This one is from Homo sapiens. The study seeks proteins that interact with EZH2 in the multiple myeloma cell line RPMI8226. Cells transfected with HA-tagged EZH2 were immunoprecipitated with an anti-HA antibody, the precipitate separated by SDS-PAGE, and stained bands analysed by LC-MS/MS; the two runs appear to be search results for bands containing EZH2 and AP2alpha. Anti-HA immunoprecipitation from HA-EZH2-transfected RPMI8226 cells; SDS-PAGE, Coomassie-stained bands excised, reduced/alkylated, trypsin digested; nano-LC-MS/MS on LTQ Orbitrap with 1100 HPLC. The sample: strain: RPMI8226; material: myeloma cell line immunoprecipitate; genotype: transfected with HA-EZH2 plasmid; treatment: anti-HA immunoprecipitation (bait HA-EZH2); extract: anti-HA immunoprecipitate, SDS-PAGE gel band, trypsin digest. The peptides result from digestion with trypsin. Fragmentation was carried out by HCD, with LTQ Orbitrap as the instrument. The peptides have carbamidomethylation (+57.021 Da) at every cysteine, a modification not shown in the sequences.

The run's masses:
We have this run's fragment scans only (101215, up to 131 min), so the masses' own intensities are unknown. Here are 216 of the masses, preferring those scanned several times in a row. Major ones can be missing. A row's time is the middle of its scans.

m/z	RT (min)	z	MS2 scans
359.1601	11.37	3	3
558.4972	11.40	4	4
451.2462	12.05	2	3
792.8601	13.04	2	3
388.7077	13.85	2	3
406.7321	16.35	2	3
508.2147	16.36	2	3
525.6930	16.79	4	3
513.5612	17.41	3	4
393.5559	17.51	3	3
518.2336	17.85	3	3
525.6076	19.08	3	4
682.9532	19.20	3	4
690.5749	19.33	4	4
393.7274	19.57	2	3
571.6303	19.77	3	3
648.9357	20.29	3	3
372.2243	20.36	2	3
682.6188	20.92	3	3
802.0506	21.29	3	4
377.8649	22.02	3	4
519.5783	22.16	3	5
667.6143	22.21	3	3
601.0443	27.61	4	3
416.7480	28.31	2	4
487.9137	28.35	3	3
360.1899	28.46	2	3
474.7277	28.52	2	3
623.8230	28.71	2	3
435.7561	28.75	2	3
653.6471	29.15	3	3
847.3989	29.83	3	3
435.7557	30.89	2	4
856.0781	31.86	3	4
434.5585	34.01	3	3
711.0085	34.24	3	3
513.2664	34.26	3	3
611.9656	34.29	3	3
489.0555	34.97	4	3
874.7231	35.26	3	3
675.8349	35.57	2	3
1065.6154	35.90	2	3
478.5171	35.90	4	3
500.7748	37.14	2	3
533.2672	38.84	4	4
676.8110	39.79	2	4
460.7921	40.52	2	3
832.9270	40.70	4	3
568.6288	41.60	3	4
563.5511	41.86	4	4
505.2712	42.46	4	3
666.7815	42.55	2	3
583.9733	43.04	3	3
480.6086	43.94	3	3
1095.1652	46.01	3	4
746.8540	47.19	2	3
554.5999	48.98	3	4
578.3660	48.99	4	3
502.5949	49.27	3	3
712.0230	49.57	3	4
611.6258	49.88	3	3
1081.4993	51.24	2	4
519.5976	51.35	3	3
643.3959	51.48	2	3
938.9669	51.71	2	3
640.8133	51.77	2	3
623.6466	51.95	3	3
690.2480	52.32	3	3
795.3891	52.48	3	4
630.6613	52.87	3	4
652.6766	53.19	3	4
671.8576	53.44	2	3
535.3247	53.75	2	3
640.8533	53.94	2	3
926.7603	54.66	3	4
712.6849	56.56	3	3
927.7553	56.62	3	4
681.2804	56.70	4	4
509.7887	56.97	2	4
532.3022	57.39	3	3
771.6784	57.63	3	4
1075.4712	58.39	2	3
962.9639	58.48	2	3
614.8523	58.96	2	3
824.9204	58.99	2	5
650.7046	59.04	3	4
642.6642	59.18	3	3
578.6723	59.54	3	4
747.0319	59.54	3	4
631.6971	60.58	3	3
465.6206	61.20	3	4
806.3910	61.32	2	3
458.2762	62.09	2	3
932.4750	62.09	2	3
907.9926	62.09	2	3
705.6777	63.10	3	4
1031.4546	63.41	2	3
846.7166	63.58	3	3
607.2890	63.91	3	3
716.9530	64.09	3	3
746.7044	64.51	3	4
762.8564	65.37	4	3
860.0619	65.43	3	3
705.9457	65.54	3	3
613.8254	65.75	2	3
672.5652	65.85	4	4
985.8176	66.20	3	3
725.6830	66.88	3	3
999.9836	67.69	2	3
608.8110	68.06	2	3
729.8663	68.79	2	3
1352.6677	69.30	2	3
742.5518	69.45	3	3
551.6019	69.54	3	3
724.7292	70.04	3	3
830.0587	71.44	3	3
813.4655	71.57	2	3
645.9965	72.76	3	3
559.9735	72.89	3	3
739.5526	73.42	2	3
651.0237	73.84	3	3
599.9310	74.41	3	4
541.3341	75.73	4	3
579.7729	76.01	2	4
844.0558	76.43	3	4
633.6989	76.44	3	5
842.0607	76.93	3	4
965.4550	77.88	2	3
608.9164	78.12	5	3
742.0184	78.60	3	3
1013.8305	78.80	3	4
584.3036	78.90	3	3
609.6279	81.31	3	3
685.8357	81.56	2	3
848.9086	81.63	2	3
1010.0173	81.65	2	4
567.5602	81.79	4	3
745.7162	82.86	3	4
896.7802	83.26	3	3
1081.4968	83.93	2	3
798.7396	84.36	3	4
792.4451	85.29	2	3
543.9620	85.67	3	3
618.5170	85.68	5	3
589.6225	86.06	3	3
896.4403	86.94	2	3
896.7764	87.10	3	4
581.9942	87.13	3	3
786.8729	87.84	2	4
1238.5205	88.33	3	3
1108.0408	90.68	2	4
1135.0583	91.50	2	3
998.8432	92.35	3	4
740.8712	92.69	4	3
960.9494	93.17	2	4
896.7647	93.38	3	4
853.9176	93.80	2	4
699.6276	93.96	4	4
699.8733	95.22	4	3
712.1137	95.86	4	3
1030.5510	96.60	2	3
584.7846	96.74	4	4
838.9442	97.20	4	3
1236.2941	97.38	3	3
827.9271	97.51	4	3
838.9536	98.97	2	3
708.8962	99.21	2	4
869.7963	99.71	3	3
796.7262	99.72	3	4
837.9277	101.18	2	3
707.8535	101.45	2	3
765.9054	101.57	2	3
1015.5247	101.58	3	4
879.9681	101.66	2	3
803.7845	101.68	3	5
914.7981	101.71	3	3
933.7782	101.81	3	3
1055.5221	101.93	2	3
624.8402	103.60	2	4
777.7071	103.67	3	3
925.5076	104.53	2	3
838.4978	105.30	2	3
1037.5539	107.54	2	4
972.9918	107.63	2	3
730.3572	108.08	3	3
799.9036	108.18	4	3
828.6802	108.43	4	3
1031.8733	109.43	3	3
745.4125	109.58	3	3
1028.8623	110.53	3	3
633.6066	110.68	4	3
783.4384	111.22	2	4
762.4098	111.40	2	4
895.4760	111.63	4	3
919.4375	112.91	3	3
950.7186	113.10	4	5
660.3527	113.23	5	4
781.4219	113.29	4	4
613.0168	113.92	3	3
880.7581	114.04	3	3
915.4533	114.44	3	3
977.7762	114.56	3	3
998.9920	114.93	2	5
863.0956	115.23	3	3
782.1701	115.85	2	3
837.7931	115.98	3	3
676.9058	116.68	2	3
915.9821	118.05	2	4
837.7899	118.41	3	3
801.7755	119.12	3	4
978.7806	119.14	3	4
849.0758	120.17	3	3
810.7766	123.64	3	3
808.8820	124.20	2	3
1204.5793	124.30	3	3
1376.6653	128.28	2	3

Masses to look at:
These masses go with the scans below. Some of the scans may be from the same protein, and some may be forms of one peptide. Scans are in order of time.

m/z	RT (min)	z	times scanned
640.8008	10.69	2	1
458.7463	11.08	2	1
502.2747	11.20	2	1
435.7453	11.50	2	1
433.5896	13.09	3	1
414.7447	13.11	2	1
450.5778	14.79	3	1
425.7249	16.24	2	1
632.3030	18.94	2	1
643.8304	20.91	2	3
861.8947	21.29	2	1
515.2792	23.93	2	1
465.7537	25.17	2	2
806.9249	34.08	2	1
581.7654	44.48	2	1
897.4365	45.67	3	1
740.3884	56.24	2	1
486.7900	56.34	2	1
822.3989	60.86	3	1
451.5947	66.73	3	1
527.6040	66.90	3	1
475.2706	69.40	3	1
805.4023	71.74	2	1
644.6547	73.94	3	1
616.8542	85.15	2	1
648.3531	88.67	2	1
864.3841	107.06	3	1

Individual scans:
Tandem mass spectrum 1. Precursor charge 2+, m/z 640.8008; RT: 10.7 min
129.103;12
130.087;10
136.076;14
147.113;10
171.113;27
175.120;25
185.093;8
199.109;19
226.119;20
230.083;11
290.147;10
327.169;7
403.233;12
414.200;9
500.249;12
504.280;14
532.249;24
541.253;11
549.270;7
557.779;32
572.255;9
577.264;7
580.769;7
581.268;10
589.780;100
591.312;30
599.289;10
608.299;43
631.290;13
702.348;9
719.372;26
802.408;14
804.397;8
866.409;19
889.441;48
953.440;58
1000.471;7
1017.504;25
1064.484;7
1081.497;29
Best hit: TPQSM(ox)QSTLDR via the M+1 peak (confidence 99%)
Identified fragments: 175.120 is y1, 290.147 is y2, 403.233 is y3, 504.280 is y4, 591.312 is y5, 719.372 is y6, 866.409 is y7, 953.440 is y8, 1081.497 is y9, 541.253 is y9++, 589.780 is y10++, 199.109 is b2, 327.169 is b3, 414.200 is b4, 702.348 is y6-NH3, 802.408 is y7-CH4SO, 889.441 is y8-CH4SO, 1017.504 is y9-CH4SO, 532.249 is y9-H2O++, 557.779 is y10-CH4SO++, 580.769 is y10-H2O++, 581.268 is y10-NH3++, 171.113 is a2, 226.119 is internal-PQ

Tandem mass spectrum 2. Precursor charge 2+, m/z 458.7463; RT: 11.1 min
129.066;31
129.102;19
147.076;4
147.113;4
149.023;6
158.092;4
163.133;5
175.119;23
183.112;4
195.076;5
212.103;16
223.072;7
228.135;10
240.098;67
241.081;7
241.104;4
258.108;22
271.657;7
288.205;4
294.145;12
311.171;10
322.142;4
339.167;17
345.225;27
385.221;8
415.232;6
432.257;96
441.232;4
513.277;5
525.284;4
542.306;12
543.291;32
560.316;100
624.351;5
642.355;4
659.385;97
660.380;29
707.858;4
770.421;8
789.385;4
Best hit: EQVQSGLR (confidence 99%)
Identified fragments: 175.119 is y1, 288.205 is y2, 345.225 is y3, 432.257 is y4, 560.316 is y5, 659.385 is y6, 258.108 is b2, 158.092 is y1-NH3, 415.232 is y4-NH3, 542.306 is y5-H2O, 543.291 is y5-NH3, 271.657 is y5-H2O++, 642.355 is y6-NH3, 770.421 is y7-NH3, 385.221 is y7-H2O++, 240.098 is b2-H2O, 241.081 is b2-NH3, 339.167 is b3-H2O, 228.135 is internal-QV

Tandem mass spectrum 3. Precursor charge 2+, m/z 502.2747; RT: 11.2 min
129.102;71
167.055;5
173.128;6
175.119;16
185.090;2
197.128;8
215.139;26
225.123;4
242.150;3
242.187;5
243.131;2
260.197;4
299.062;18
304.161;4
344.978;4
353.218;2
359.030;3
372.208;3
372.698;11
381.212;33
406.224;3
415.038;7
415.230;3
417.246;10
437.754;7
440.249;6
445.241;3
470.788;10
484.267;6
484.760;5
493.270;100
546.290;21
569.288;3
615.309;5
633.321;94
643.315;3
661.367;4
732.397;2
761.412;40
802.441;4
Best hit: ELKSEIER (confidence 99%)
Identified fragments: 175.119 is y1, 304.161 is y2, 417.246 is y3, 546.290 is y4, 633.321 is y5, 761.412 is y6, 381.212 is y6++, 437.754 is y7++, 243.131 is b2, 615.309 is y5-H2O, 372.208 is y6-H2O++, 372.698 is y6-NH3++, 225.123 is b2-H2O, 353.218 is b3-H2O, 440.249 is b4-H2O, 569.288 is b5-H2O, 215.139 is a2, 493.270 is precursor-H2O++, 242.187 is internal-LK

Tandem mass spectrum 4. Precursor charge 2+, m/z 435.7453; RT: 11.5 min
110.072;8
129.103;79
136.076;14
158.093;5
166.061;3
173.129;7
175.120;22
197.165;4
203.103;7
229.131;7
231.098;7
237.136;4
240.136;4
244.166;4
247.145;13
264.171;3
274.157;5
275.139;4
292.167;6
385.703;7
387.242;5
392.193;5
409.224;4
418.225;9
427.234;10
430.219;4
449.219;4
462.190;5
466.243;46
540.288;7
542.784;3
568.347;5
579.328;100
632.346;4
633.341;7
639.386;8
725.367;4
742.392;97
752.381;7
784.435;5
Best hit: KYIGYAR (confidence 99%)
Identified fragments: 175.120 is y1, 409.224 is y3, 466.243 is y4, 579.328 is y5, 742.392 is y6, 292.167 is b2, 158.093 is y1-NH3, 229.131 is y2-NH3, 392.193 is y3-NH3, 449.219 is y4-NH3, 725.367 is y6-NH3, 274.157 is b2-H2O, 275.139 is b2-NH3, 387.242 is b3-H2O, 264.171 is a2, 427.234 is precursor-NH3++, 136.076 is imm(Y)

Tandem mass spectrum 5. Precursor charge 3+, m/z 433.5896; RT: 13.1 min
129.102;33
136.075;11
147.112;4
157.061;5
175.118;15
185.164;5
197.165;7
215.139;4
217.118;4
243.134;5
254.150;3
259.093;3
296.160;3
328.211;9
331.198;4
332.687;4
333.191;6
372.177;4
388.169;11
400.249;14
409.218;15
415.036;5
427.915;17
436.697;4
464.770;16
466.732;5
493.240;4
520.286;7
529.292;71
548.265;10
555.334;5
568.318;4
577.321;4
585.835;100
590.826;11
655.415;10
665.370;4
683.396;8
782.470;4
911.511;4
Best hit: KLEEVQQLRR (confidence 99%)
Identified fragments: 175.118 is y1, 400.249 is y6++, 464.770 is y7++, 529.292 is y8++, 585.835 is y9++, 555.334 is y4-NH3, 683.396 is y5-NH3, 782.470 is y6-NH3, 911.511 is y7-NH3, 520.286 is y8-H2O++, 577.321 is y9-NH3++, 427.915 is precursor-NH3+++, 215.139 is internal-LE-CO, 243.134 is internal-LE, 259.093 is internal-EE, 372.177 is internal-LEE

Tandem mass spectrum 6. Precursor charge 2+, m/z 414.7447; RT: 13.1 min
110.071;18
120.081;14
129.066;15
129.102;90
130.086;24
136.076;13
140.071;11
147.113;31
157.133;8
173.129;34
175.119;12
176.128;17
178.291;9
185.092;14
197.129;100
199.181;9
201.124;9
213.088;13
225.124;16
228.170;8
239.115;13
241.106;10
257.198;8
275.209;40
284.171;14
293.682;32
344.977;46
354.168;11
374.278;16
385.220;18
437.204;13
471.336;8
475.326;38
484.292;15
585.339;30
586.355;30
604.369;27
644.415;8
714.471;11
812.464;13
Best hit: (pyro)-QIETVKK (confidence 90%)
Identified fragments: 147.113 is y1, 275.209 is y2, 374.278 is y3, 475.326 is y4, 604.369 is y5, 225.124 is b2, 354.168 is b3, 129.102 is y1-H2O, 130.086 is y1-NH3, 257.198 is y2-H2O, 586.355 is y5-H2O, 293.682 is y5-H2O++, 437.204 is b4-H2O, 197.129 is a2, 173.129 is internal-TV-CO, 201.124 is internal-TV, 228.170 is internal-VK

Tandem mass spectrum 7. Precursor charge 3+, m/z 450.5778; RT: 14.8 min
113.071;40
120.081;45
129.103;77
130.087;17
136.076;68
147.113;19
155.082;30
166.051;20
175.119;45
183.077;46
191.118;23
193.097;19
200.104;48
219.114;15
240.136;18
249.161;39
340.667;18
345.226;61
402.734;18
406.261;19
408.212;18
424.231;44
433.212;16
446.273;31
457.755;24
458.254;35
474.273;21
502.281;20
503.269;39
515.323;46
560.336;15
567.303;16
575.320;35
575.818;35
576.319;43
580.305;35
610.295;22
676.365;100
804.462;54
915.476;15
Best hit: AQFAQKTEALSR (confidence 99%)
Identified fragments: 175.119 is y1, 446.273 is y4, 575.320 is y5, 676.365 is y6, 804.462 is y7, 402.734 is y7++, 502.281 is y9++, 575.818 is y10++, 200.104 is b2, 457.755 is y8-H2O++, 458.254 is y8-NH3++, 567.303 is y10-NH3++, 183.077 is b2-NH3, 191.118 is internal-FA-CO, 219.114 is internal-FA, 120.081 is imm(F), 576.319 is y10++ M+1

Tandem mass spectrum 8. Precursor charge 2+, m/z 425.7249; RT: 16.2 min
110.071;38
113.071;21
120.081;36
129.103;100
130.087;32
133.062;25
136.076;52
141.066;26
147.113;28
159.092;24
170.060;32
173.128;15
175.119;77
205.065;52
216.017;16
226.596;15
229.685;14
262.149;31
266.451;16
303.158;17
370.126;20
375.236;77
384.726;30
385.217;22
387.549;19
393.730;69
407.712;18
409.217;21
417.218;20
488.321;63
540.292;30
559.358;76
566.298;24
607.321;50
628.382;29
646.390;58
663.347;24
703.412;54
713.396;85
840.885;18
Best hit: M(ox)GSALLSR (confidence 99%)
Identified fragments: 175.119 is y1, 262.149 is y2, 375.236 is y3, 488.321 is y4, 559.358 is y5, 646.390 is y6, 703.412 is y7, 205.065 is b2, 628.382 is y6-H2O, 141.066 is b2-CH4SO, 393.730 is precursor-CH4SO++, 417.218 is precursor-NH3++

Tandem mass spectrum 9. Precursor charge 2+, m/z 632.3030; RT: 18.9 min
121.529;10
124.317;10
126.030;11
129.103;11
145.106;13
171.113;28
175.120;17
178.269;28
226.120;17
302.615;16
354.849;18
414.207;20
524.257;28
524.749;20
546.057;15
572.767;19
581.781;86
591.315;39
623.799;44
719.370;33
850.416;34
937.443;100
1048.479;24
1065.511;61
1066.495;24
Best hit: TPQSMQSTLDR (confidence 99%)
Identified fragments: 175.120 is y1, 591.315 is y5, 719.370 is y6, 850.416 is y7, 937.443 is y8, 1065.511 is y9, 581.781 is y10++, 1048.479 is y9-NH3, 524.257 is y9-H2O++, 524.749 is y9-NH3++, 572.767 is y10-H2O++, 171.113 is a2, 623.799 is precursor-NH3++, 226.120 is internal-PQ

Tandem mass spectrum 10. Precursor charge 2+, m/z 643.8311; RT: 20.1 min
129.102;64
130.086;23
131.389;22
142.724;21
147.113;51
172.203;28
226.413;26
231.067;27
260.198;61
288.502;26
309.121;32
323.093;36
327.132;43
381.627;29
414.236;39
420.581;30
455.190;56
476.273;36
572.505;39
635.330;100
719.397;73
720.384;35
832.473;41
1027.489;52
Best hit: (pyro)-QSQQLKDSELK (confidence 99%)
Identified fragments: 147.113 is y1, 260.198 is y2, 476.273 is y4, 719.397 is y6, 832.473 is y7, 327.132 is b3, 455.190 is b4, 129.102 is y1-H2O, 130.086 is y1-NH3, 309.121 is b3-H2O, 635.330 is precursor-NH3++

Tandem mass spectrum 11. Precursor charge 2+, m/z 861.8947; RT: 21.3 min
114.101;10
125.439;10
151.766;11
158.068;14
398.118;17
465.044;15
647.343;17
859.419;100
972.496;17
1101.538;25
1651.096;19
Best hit: ASTNTM(ox)ELPDTN(deam)GAGVK (confidence 80%)
Identified fragments: 647.343 is y7, 859.419 is y9, 972.496 is y10, 1101.538 is y11

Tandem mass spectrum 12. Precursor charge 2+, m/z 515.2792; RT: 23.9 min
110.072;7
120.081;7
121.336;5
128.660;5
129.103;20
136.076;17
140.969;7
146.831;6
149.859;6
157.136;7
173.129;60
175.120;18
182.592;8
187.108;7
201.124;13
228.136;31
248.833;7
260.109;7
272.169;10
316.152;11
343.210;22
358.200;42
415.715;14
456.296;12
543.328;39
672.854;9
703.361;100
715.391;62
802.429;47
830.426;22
Best hit: AGVVCSLPAR (confidence 99%)
Identified fragments: 175.120 is y1, 343.210 is y3, 456.296 is y4, 543.328 is y5, 272.169 is y5++, 703.361 is y6, 802.429 is y7, 228.136 is b3, 173.129 is internal-SL-CO, 201.124 is internal-SL, 260.109 is internal-VC

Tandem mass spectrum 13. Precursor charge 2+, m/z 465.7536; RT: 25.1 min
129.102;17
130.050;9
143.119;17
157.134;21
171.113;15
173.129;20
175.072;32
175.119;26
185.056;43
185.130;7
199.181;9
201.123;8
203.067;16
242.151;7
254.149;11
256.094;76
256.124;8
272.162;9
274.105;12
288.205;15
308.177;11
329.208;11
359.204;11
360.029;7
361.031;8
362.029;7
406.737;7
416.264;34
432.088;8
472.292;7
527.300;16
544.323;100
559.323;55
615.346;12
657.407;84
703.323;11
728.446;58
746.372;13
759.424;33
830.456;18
Best hit: DSALQQLR (confidence 99%)
Identified fragments: 175.119 is y1, 288.205 is y2, 416.264 is y3, 544.323 is y4, 657.407 is y5, 329.208 is y5++, 728.446 is y6, 203.067 is b2, 274.105 is b3, 527.300 is y4-NH3, 185.056 is b2-H2O, 256.094 is b3-H2O, 175.072 is a2, 157.134 is internal-AL-CO, 185.130 is internal-AL, 242.151 is internal-LQ, 254.149 is internal-SAL-H2O, 272.162 is internal-SAL

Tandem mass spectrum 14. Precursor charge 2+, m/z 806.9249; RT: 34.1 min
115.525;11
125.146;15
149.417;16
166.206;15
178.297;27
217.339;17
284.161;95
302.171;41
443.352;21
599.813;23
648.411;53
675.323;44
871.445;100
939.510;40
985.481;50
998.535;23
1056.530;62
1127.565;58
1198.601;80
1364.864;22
Best hit: TSIIAAANPVGGHYNK (confidence 90%)
Identified fragments: 675.323 is y6, 871.445 is y8, 985.481 is y9, 1056.530 is y10, 1127.565 is y11, 1198.601 is y12, 599.813 is y12++, 302.171 is b3, 284.161 is b3-H2O

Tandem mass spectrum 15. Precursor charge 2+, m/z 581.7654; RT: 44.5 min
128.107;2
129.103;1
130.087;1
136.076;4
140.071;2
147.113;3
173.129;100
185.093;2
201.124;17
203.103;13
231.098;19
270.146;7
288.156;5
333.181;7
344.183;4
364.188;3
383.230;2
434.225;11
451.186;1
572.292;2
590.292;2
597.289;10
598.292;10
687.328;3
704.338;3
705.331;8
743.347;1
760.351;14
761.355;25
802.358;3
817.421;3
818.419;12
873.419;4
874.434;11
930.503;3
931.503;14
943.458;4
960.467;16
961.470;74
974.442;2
Best hit: not identified
Some peaks fit a peptide that may have been co-isolated: SISLYYTGEK/2 at m/z 580.80, with 147.113 is y1, 201.124 is b2, 288.156 is b3, 434.225 is y4, 597.289 is y5, 760.351 is y6, 960.467 is y8

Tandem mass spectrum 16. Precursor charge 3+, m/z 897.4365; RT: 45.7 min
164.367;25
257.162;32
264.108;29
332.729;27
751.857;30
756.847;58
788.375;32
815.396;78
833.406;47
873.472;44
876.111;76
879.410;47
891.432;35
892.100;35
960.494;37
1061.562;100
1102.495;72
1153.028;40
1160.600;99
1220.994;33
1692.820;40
Best hit: (ac)-AM(ox)QEKYPTEGISHVTSPSSDVIQK (confidence 60%)
Identified fragments: 873.472 is y8, 960.494 is y9, 1061.562 is y10, 1160.600 is y11, 815.396 is b14++, 1102.495 is b20++, 257.162 is y2-H2O, 756.847 is b13-H2O++, 876.111 is precursor-CH4SO+++, 891.432 is precursor-H2O+++

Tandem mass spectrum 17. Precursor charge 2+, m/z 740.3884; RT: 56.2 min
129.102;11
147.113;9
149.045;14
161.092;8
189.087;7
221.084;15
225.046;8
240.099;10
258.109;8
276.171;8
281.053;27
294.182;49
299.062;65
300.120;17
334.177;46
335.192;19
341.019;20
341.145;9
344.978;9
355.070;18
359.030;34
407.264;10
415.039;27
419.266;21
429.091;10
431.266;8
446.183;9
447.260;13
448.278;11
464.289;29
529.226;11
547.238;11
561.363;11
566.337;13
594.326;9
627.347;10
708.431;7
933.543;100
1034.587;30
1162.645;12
Best hit: TSEQTPQFLLSTK (confidence 99%)
Identified fragments: 147.113 is y1, 335.192 is y3, 448.278 is y4, 561.363 is y5, 708.431 is y6, 933.543 is y8, 1034.587 is y9, 1162.645 is y10, 189.087 is b2, 446.183 is b4, 547.238 is b5, 129.102 is y1-H2O, 300.120 is b3-H2O, 529.226 is b5-H2O, 161.092 is a2

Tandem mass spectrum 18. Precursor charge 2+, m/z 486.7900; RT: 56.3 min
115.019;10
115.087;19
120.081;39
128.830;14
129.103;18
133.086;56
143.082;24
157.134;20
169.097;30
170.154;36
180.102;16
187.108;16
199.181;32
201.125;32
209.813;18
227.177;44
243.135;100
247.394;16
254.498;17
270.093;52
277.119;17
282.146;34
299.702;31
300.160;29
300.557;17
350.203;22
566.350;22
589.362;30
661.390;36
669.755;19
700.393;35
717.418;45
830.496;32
Best hit: AALQELLSK (confidence 70%)
Identified fragments: 589.362 is y5, 717.418 is y6, 830.496 is y7, 143.082 is b2, 129.103 is y1-H2O, 700.393 is y6-NH3, 350.203 is y6-H2O++, 115.087 is a2

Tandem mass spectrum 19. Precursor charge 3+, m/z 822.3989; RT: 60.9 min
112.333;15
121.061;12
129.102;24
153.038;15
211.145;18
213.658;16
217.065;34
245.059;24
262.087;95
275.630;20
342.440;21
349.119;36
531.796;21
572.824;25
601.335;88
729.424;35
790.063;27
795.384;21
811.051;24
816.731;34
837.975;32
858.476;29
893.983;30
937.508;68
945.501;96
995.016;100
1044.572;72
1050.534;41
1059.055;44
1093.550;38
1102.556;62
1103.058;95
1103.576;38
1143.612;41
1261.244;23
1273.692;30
Best hit: M(ox)NSQDSNTSVLEVVSEKPLSER (confidence 90%)
Identified fragments: 601.335 is y5, 729.424 is y6, 858.476 is y7, 945.501 is y8, 1044.572 is y9, 893.983 is y16++, 937.508 is y17++, 995.016 is y18++, 1059.055 is y19++, 1102.556 is y20++, 262.087 is b2, 349.119 is b3, 1050.534 is y19-NH3++, 1093.550 is y20-H2O++, 245.059 is b2-NH3, 816.731 is precursor-NH3+++, 211.145 is internal-PL, 1103.058 is y20++ M+1

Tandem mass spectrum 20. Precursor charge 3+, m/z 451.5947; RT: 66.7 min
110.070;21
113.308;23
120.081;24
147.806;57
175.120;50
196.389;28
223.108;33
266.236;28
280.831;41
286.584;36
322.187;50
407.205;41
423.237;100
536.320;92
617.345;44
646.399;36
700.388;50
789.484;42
Best hit: SYRPLTVLTFR (confidence 99%)
Identified fragments: 175.120 is y1, 322.187 is y2, 423.237 is y3, 536.320 is y4, 407.205 is b3, 617.345 is b5, 700.388 is b6-H2O, 223.108 is a2, 120.081 is imm(F)

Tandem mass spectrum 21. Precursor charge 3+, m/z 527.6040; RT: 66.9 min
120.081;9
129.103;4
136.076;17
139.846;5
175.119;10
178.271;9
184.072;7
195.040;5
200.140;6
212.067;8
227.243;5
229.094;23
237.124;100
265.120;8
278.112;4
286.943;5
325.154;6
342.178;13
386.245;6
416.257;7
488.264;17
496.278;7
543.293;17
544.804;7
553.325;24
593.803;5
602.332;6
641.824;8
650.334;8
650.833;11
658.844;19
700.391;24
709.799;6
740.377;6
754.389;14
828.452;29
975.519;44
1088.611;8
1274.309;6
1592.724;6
Best hit: TYNNIFQFHQLR (confidence 99%)
Identified fragments: 175.119 is y1, 416.257 is y3, 553.325 is y4, 700.391 is y5, 828.452 is y6, 975.519 is y7, 488.264 is y7++, 1088.611 is y8, 544.804 is y8++, 658.844 is y10++, 740.377 is y11++, 265.120 is b2, 650.334 is y10-NH3++, 237.124 is a2, 229.094 is internal-NN, 278.112 is internal-YN, 342.178 is internal-NNI, 120.081 is imm(F), 136.076 is imm(Y), 650.833 is y10-NH3++ M+1

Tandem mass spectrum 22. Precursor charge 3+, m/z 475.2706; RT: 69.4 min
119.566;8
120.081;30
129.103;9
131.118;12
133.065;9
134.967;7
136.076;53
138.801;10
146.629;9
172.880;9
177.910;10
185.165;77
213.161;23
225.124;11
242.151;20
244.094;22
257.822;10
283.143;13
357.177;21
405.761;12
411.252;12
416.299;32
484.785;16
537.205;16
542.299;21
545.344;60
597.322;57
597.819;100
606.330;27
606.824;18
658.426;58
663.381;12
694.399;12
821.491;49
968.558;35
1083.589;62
Best hit: VLQDFYLELRK (confidence 99%)
Identified fragments: 416.299 is y3, 545.344 is y4, 658.426 is y5, 821.491 is y6, 411.252 is y6++, 968.558 is y7, 484.785 is y7++, 1083.589 is y8, 542.299 is y8++, 606.330 is y9++, 213.161 is b2, 129.103 is y1-H2O, 597.322 is y9-H2O++, 597.819 is y9-NH3++, 185.165 is a2, 242.151 is internal-LQ, 244.094 is internal-QD, 357.177 is internal-LQD, 120.081 is imm(F), 136.076 is imm(Y)

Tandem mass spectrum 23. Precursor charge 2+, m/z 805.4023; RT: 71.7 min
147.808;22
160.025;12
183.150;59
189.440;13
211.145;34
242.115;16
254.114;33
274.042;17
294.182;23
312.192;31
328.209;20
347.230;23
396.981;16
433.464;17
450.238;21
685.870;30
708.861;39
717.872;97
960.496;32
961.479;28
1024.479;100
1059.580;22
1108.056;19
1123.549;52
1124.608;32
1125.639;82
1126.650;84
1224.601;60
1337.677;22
Best hit: SSPLTVTM(ox)DWQSIK via the M+1 peak (confidence 85%)
Identified fragments: 347.230 is y3, 1024.479 is y8, 1123.549 is y9, 1224.601 is y10, 1337.677 is y11, 717.872 is y12++, 685.870 is y12-CH4SO++, 708.861 is y12-H2O++, 254.114 is b3-H2O, 183.150 is internal-PL-CO, 211.145 is internal-PL, 294.182 is internal-PLT-H2O, 312.192 is internal-PLT

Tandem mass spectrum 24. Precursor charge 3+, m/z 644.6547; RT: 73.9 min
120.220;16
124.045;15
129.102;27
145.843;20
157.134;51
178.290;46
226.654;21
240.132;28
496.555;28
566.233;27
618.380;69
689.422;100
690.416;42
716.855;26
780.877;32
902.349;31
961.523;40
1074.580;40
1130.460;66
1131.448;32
Best hit: EKPDSDDDLDIASLVTAK (confidence 60%)
Identified fragments: 618.380 is y6, 689.422 is y7, 902.349 is b8, 1130.460 is b10, 129.102 is y1-H2O, 780.877 is y15-NH3++, 240.132 is b2-H2O

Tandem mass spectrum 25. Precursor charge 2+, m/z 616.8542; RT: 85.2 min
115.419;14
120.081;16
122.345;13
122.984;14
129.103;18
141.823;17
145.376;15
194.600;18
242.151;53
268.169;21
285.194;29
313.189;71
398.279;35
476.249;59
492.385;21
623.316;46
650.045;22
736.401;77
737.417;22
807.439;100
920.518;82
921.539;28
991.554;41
Best hit: AGLALALFGGSQK (confidence 99%)
Identified fragments: 476.249 is y5, 623.316 is y6, 736.401 is y7, 807.439 is y8, 920.518 is y9, 991.554 is y10, 242.151 is b3, 313.189 is b4, 129.103 is y1-H2O, 285.194 is a4, 120.081 is imm(F)

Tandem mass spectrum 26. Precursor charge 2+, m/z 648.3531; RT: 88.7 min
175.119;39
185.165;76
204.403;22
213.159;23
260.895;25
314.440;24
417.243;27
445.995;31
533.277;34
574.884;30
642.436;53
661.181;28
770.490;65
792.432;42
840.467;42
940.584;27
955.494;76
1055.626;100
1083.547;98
Against scan 22, the neutral mass is about 128.10 Da lighter. Recurring here: that scan's b2. Moved by the same mass: scan 22's y4 to 417.243 (y3 here), y7 to 840.467 (y6 here), y8 to 955.494 (y7 here).
Best hit: VLQDFYLELR (confidence 99%)
Identified fragments: 175.119 is y1, 417.243 is y3, 840.467 is y6, 955.494 is y7, 1083.547 is y8, 213.159 is b2, 533.277 is y8-H2O++, 185.165 is a2

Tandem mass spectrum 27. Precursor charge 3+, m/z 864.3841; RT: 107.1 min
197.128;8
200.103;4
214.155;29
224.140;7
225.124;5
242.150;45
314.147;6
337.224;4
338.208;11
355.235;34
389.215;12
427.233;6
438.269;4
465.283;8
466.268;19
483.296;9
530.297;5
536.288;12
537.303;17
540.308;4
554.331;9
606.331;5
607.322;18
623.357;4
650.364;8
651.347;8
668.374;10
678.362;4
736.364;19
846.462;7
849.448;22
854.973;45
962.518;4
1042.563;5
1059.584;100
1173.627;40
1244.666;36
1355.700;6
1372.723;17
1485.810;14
Best hit: unknown

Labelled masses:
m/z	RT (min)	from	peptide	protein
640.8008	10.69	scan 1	TPQSM(ox)QSTLDR via the M+1 peak	MCM8
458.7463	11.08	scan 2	EQVQSGLR	CIP2A
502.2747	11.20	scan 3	ELKSEIER	LUZP1
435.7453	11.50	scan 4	KYIGYAR	MCM8
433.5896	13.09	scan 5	KLEEVQQLRR	CEP85
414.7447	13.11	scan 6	(pyro)-QIETVKK	CIP2A
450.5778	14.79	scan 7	AQFAQKTEALSR	CEP85
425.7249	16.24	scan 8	M(ox)GSALLSR	MCM8
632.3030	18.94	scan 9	TPQSMQSTLDR	MCM8
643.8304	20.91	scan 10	(pyro)-QSQQLKDSELK	CEP85
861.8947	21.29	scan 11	ASTNTM(ox)ELPDTN(deam)GAGVK (uncertain)	LUZP1, if the peptide is right
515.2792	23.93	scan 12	AGVVCSLPAR	MCM8
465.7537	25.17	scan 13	DSALQQLR	CEP85
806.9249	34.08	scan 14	TSIIAAANPVGGHYNK	MCM8
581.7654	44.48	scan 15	unknown	-
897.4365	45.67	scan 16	(ac)-AM(ox)QEKYPTEGISHVTSPSSDVIQK (uncertain)	CEP85, if the peptide is right
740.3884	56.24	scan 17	TSEQTPQFLLSTK	MCM8
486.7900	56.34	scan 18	AALQELLSK (uncertain)	RPS25, if the peptide is right
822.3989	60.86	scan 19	M(ox)NSQDSNTSVLEVVSEKPLSER	MCM8
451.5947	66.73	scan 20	SYRPLTVLTFR	TMTC3 (or a close relative)
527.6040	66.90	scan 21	TYNNIFQFHQLR	MCM8
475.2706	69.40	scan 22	VLQDFYLELRK	MCM8
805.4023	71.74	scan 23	SSPLTVTM(ox)DWQSIK via the M+1 peak	MCM8
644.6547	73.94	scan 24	EKPDSDDDLDIASLVTAK (uncertain)	LUZP1, if the peptide is right
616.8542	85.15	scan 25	AGLALALFGGSQK	MCM8
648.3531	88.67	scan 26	VLQDFYLELR	MCM8
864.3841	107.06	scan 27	unknown	-

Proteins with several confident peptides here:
- Scans 1, 4, 8, 9, 12, 14, 17, 19, 21, 22, 23, 25 and 26: 12 peptides of DNA helicase MCM8 (MCM8, Q9UJA3). These scans cover residues 48-71, 279-292, 422-434, 544-569, 579-586, 628-649, 668-674, 688-698 and 790-801 of its 840 residues.
- Scans 2 and 6: 2 peptides of Protein CIP2A (CIP2A, Q8TCG1). These scans cover residues 523-530 and 758-764 of its 905 residues.
- Scans 5, 7, 10 and 13: 4 peptides of Centrosomal protein of 85 kDa (CEP85, Q6P2H3). These scans cover residues 396-407, 495-505, 622-629 and 729-738 of its 762 residues. Scan 16 may belong here too.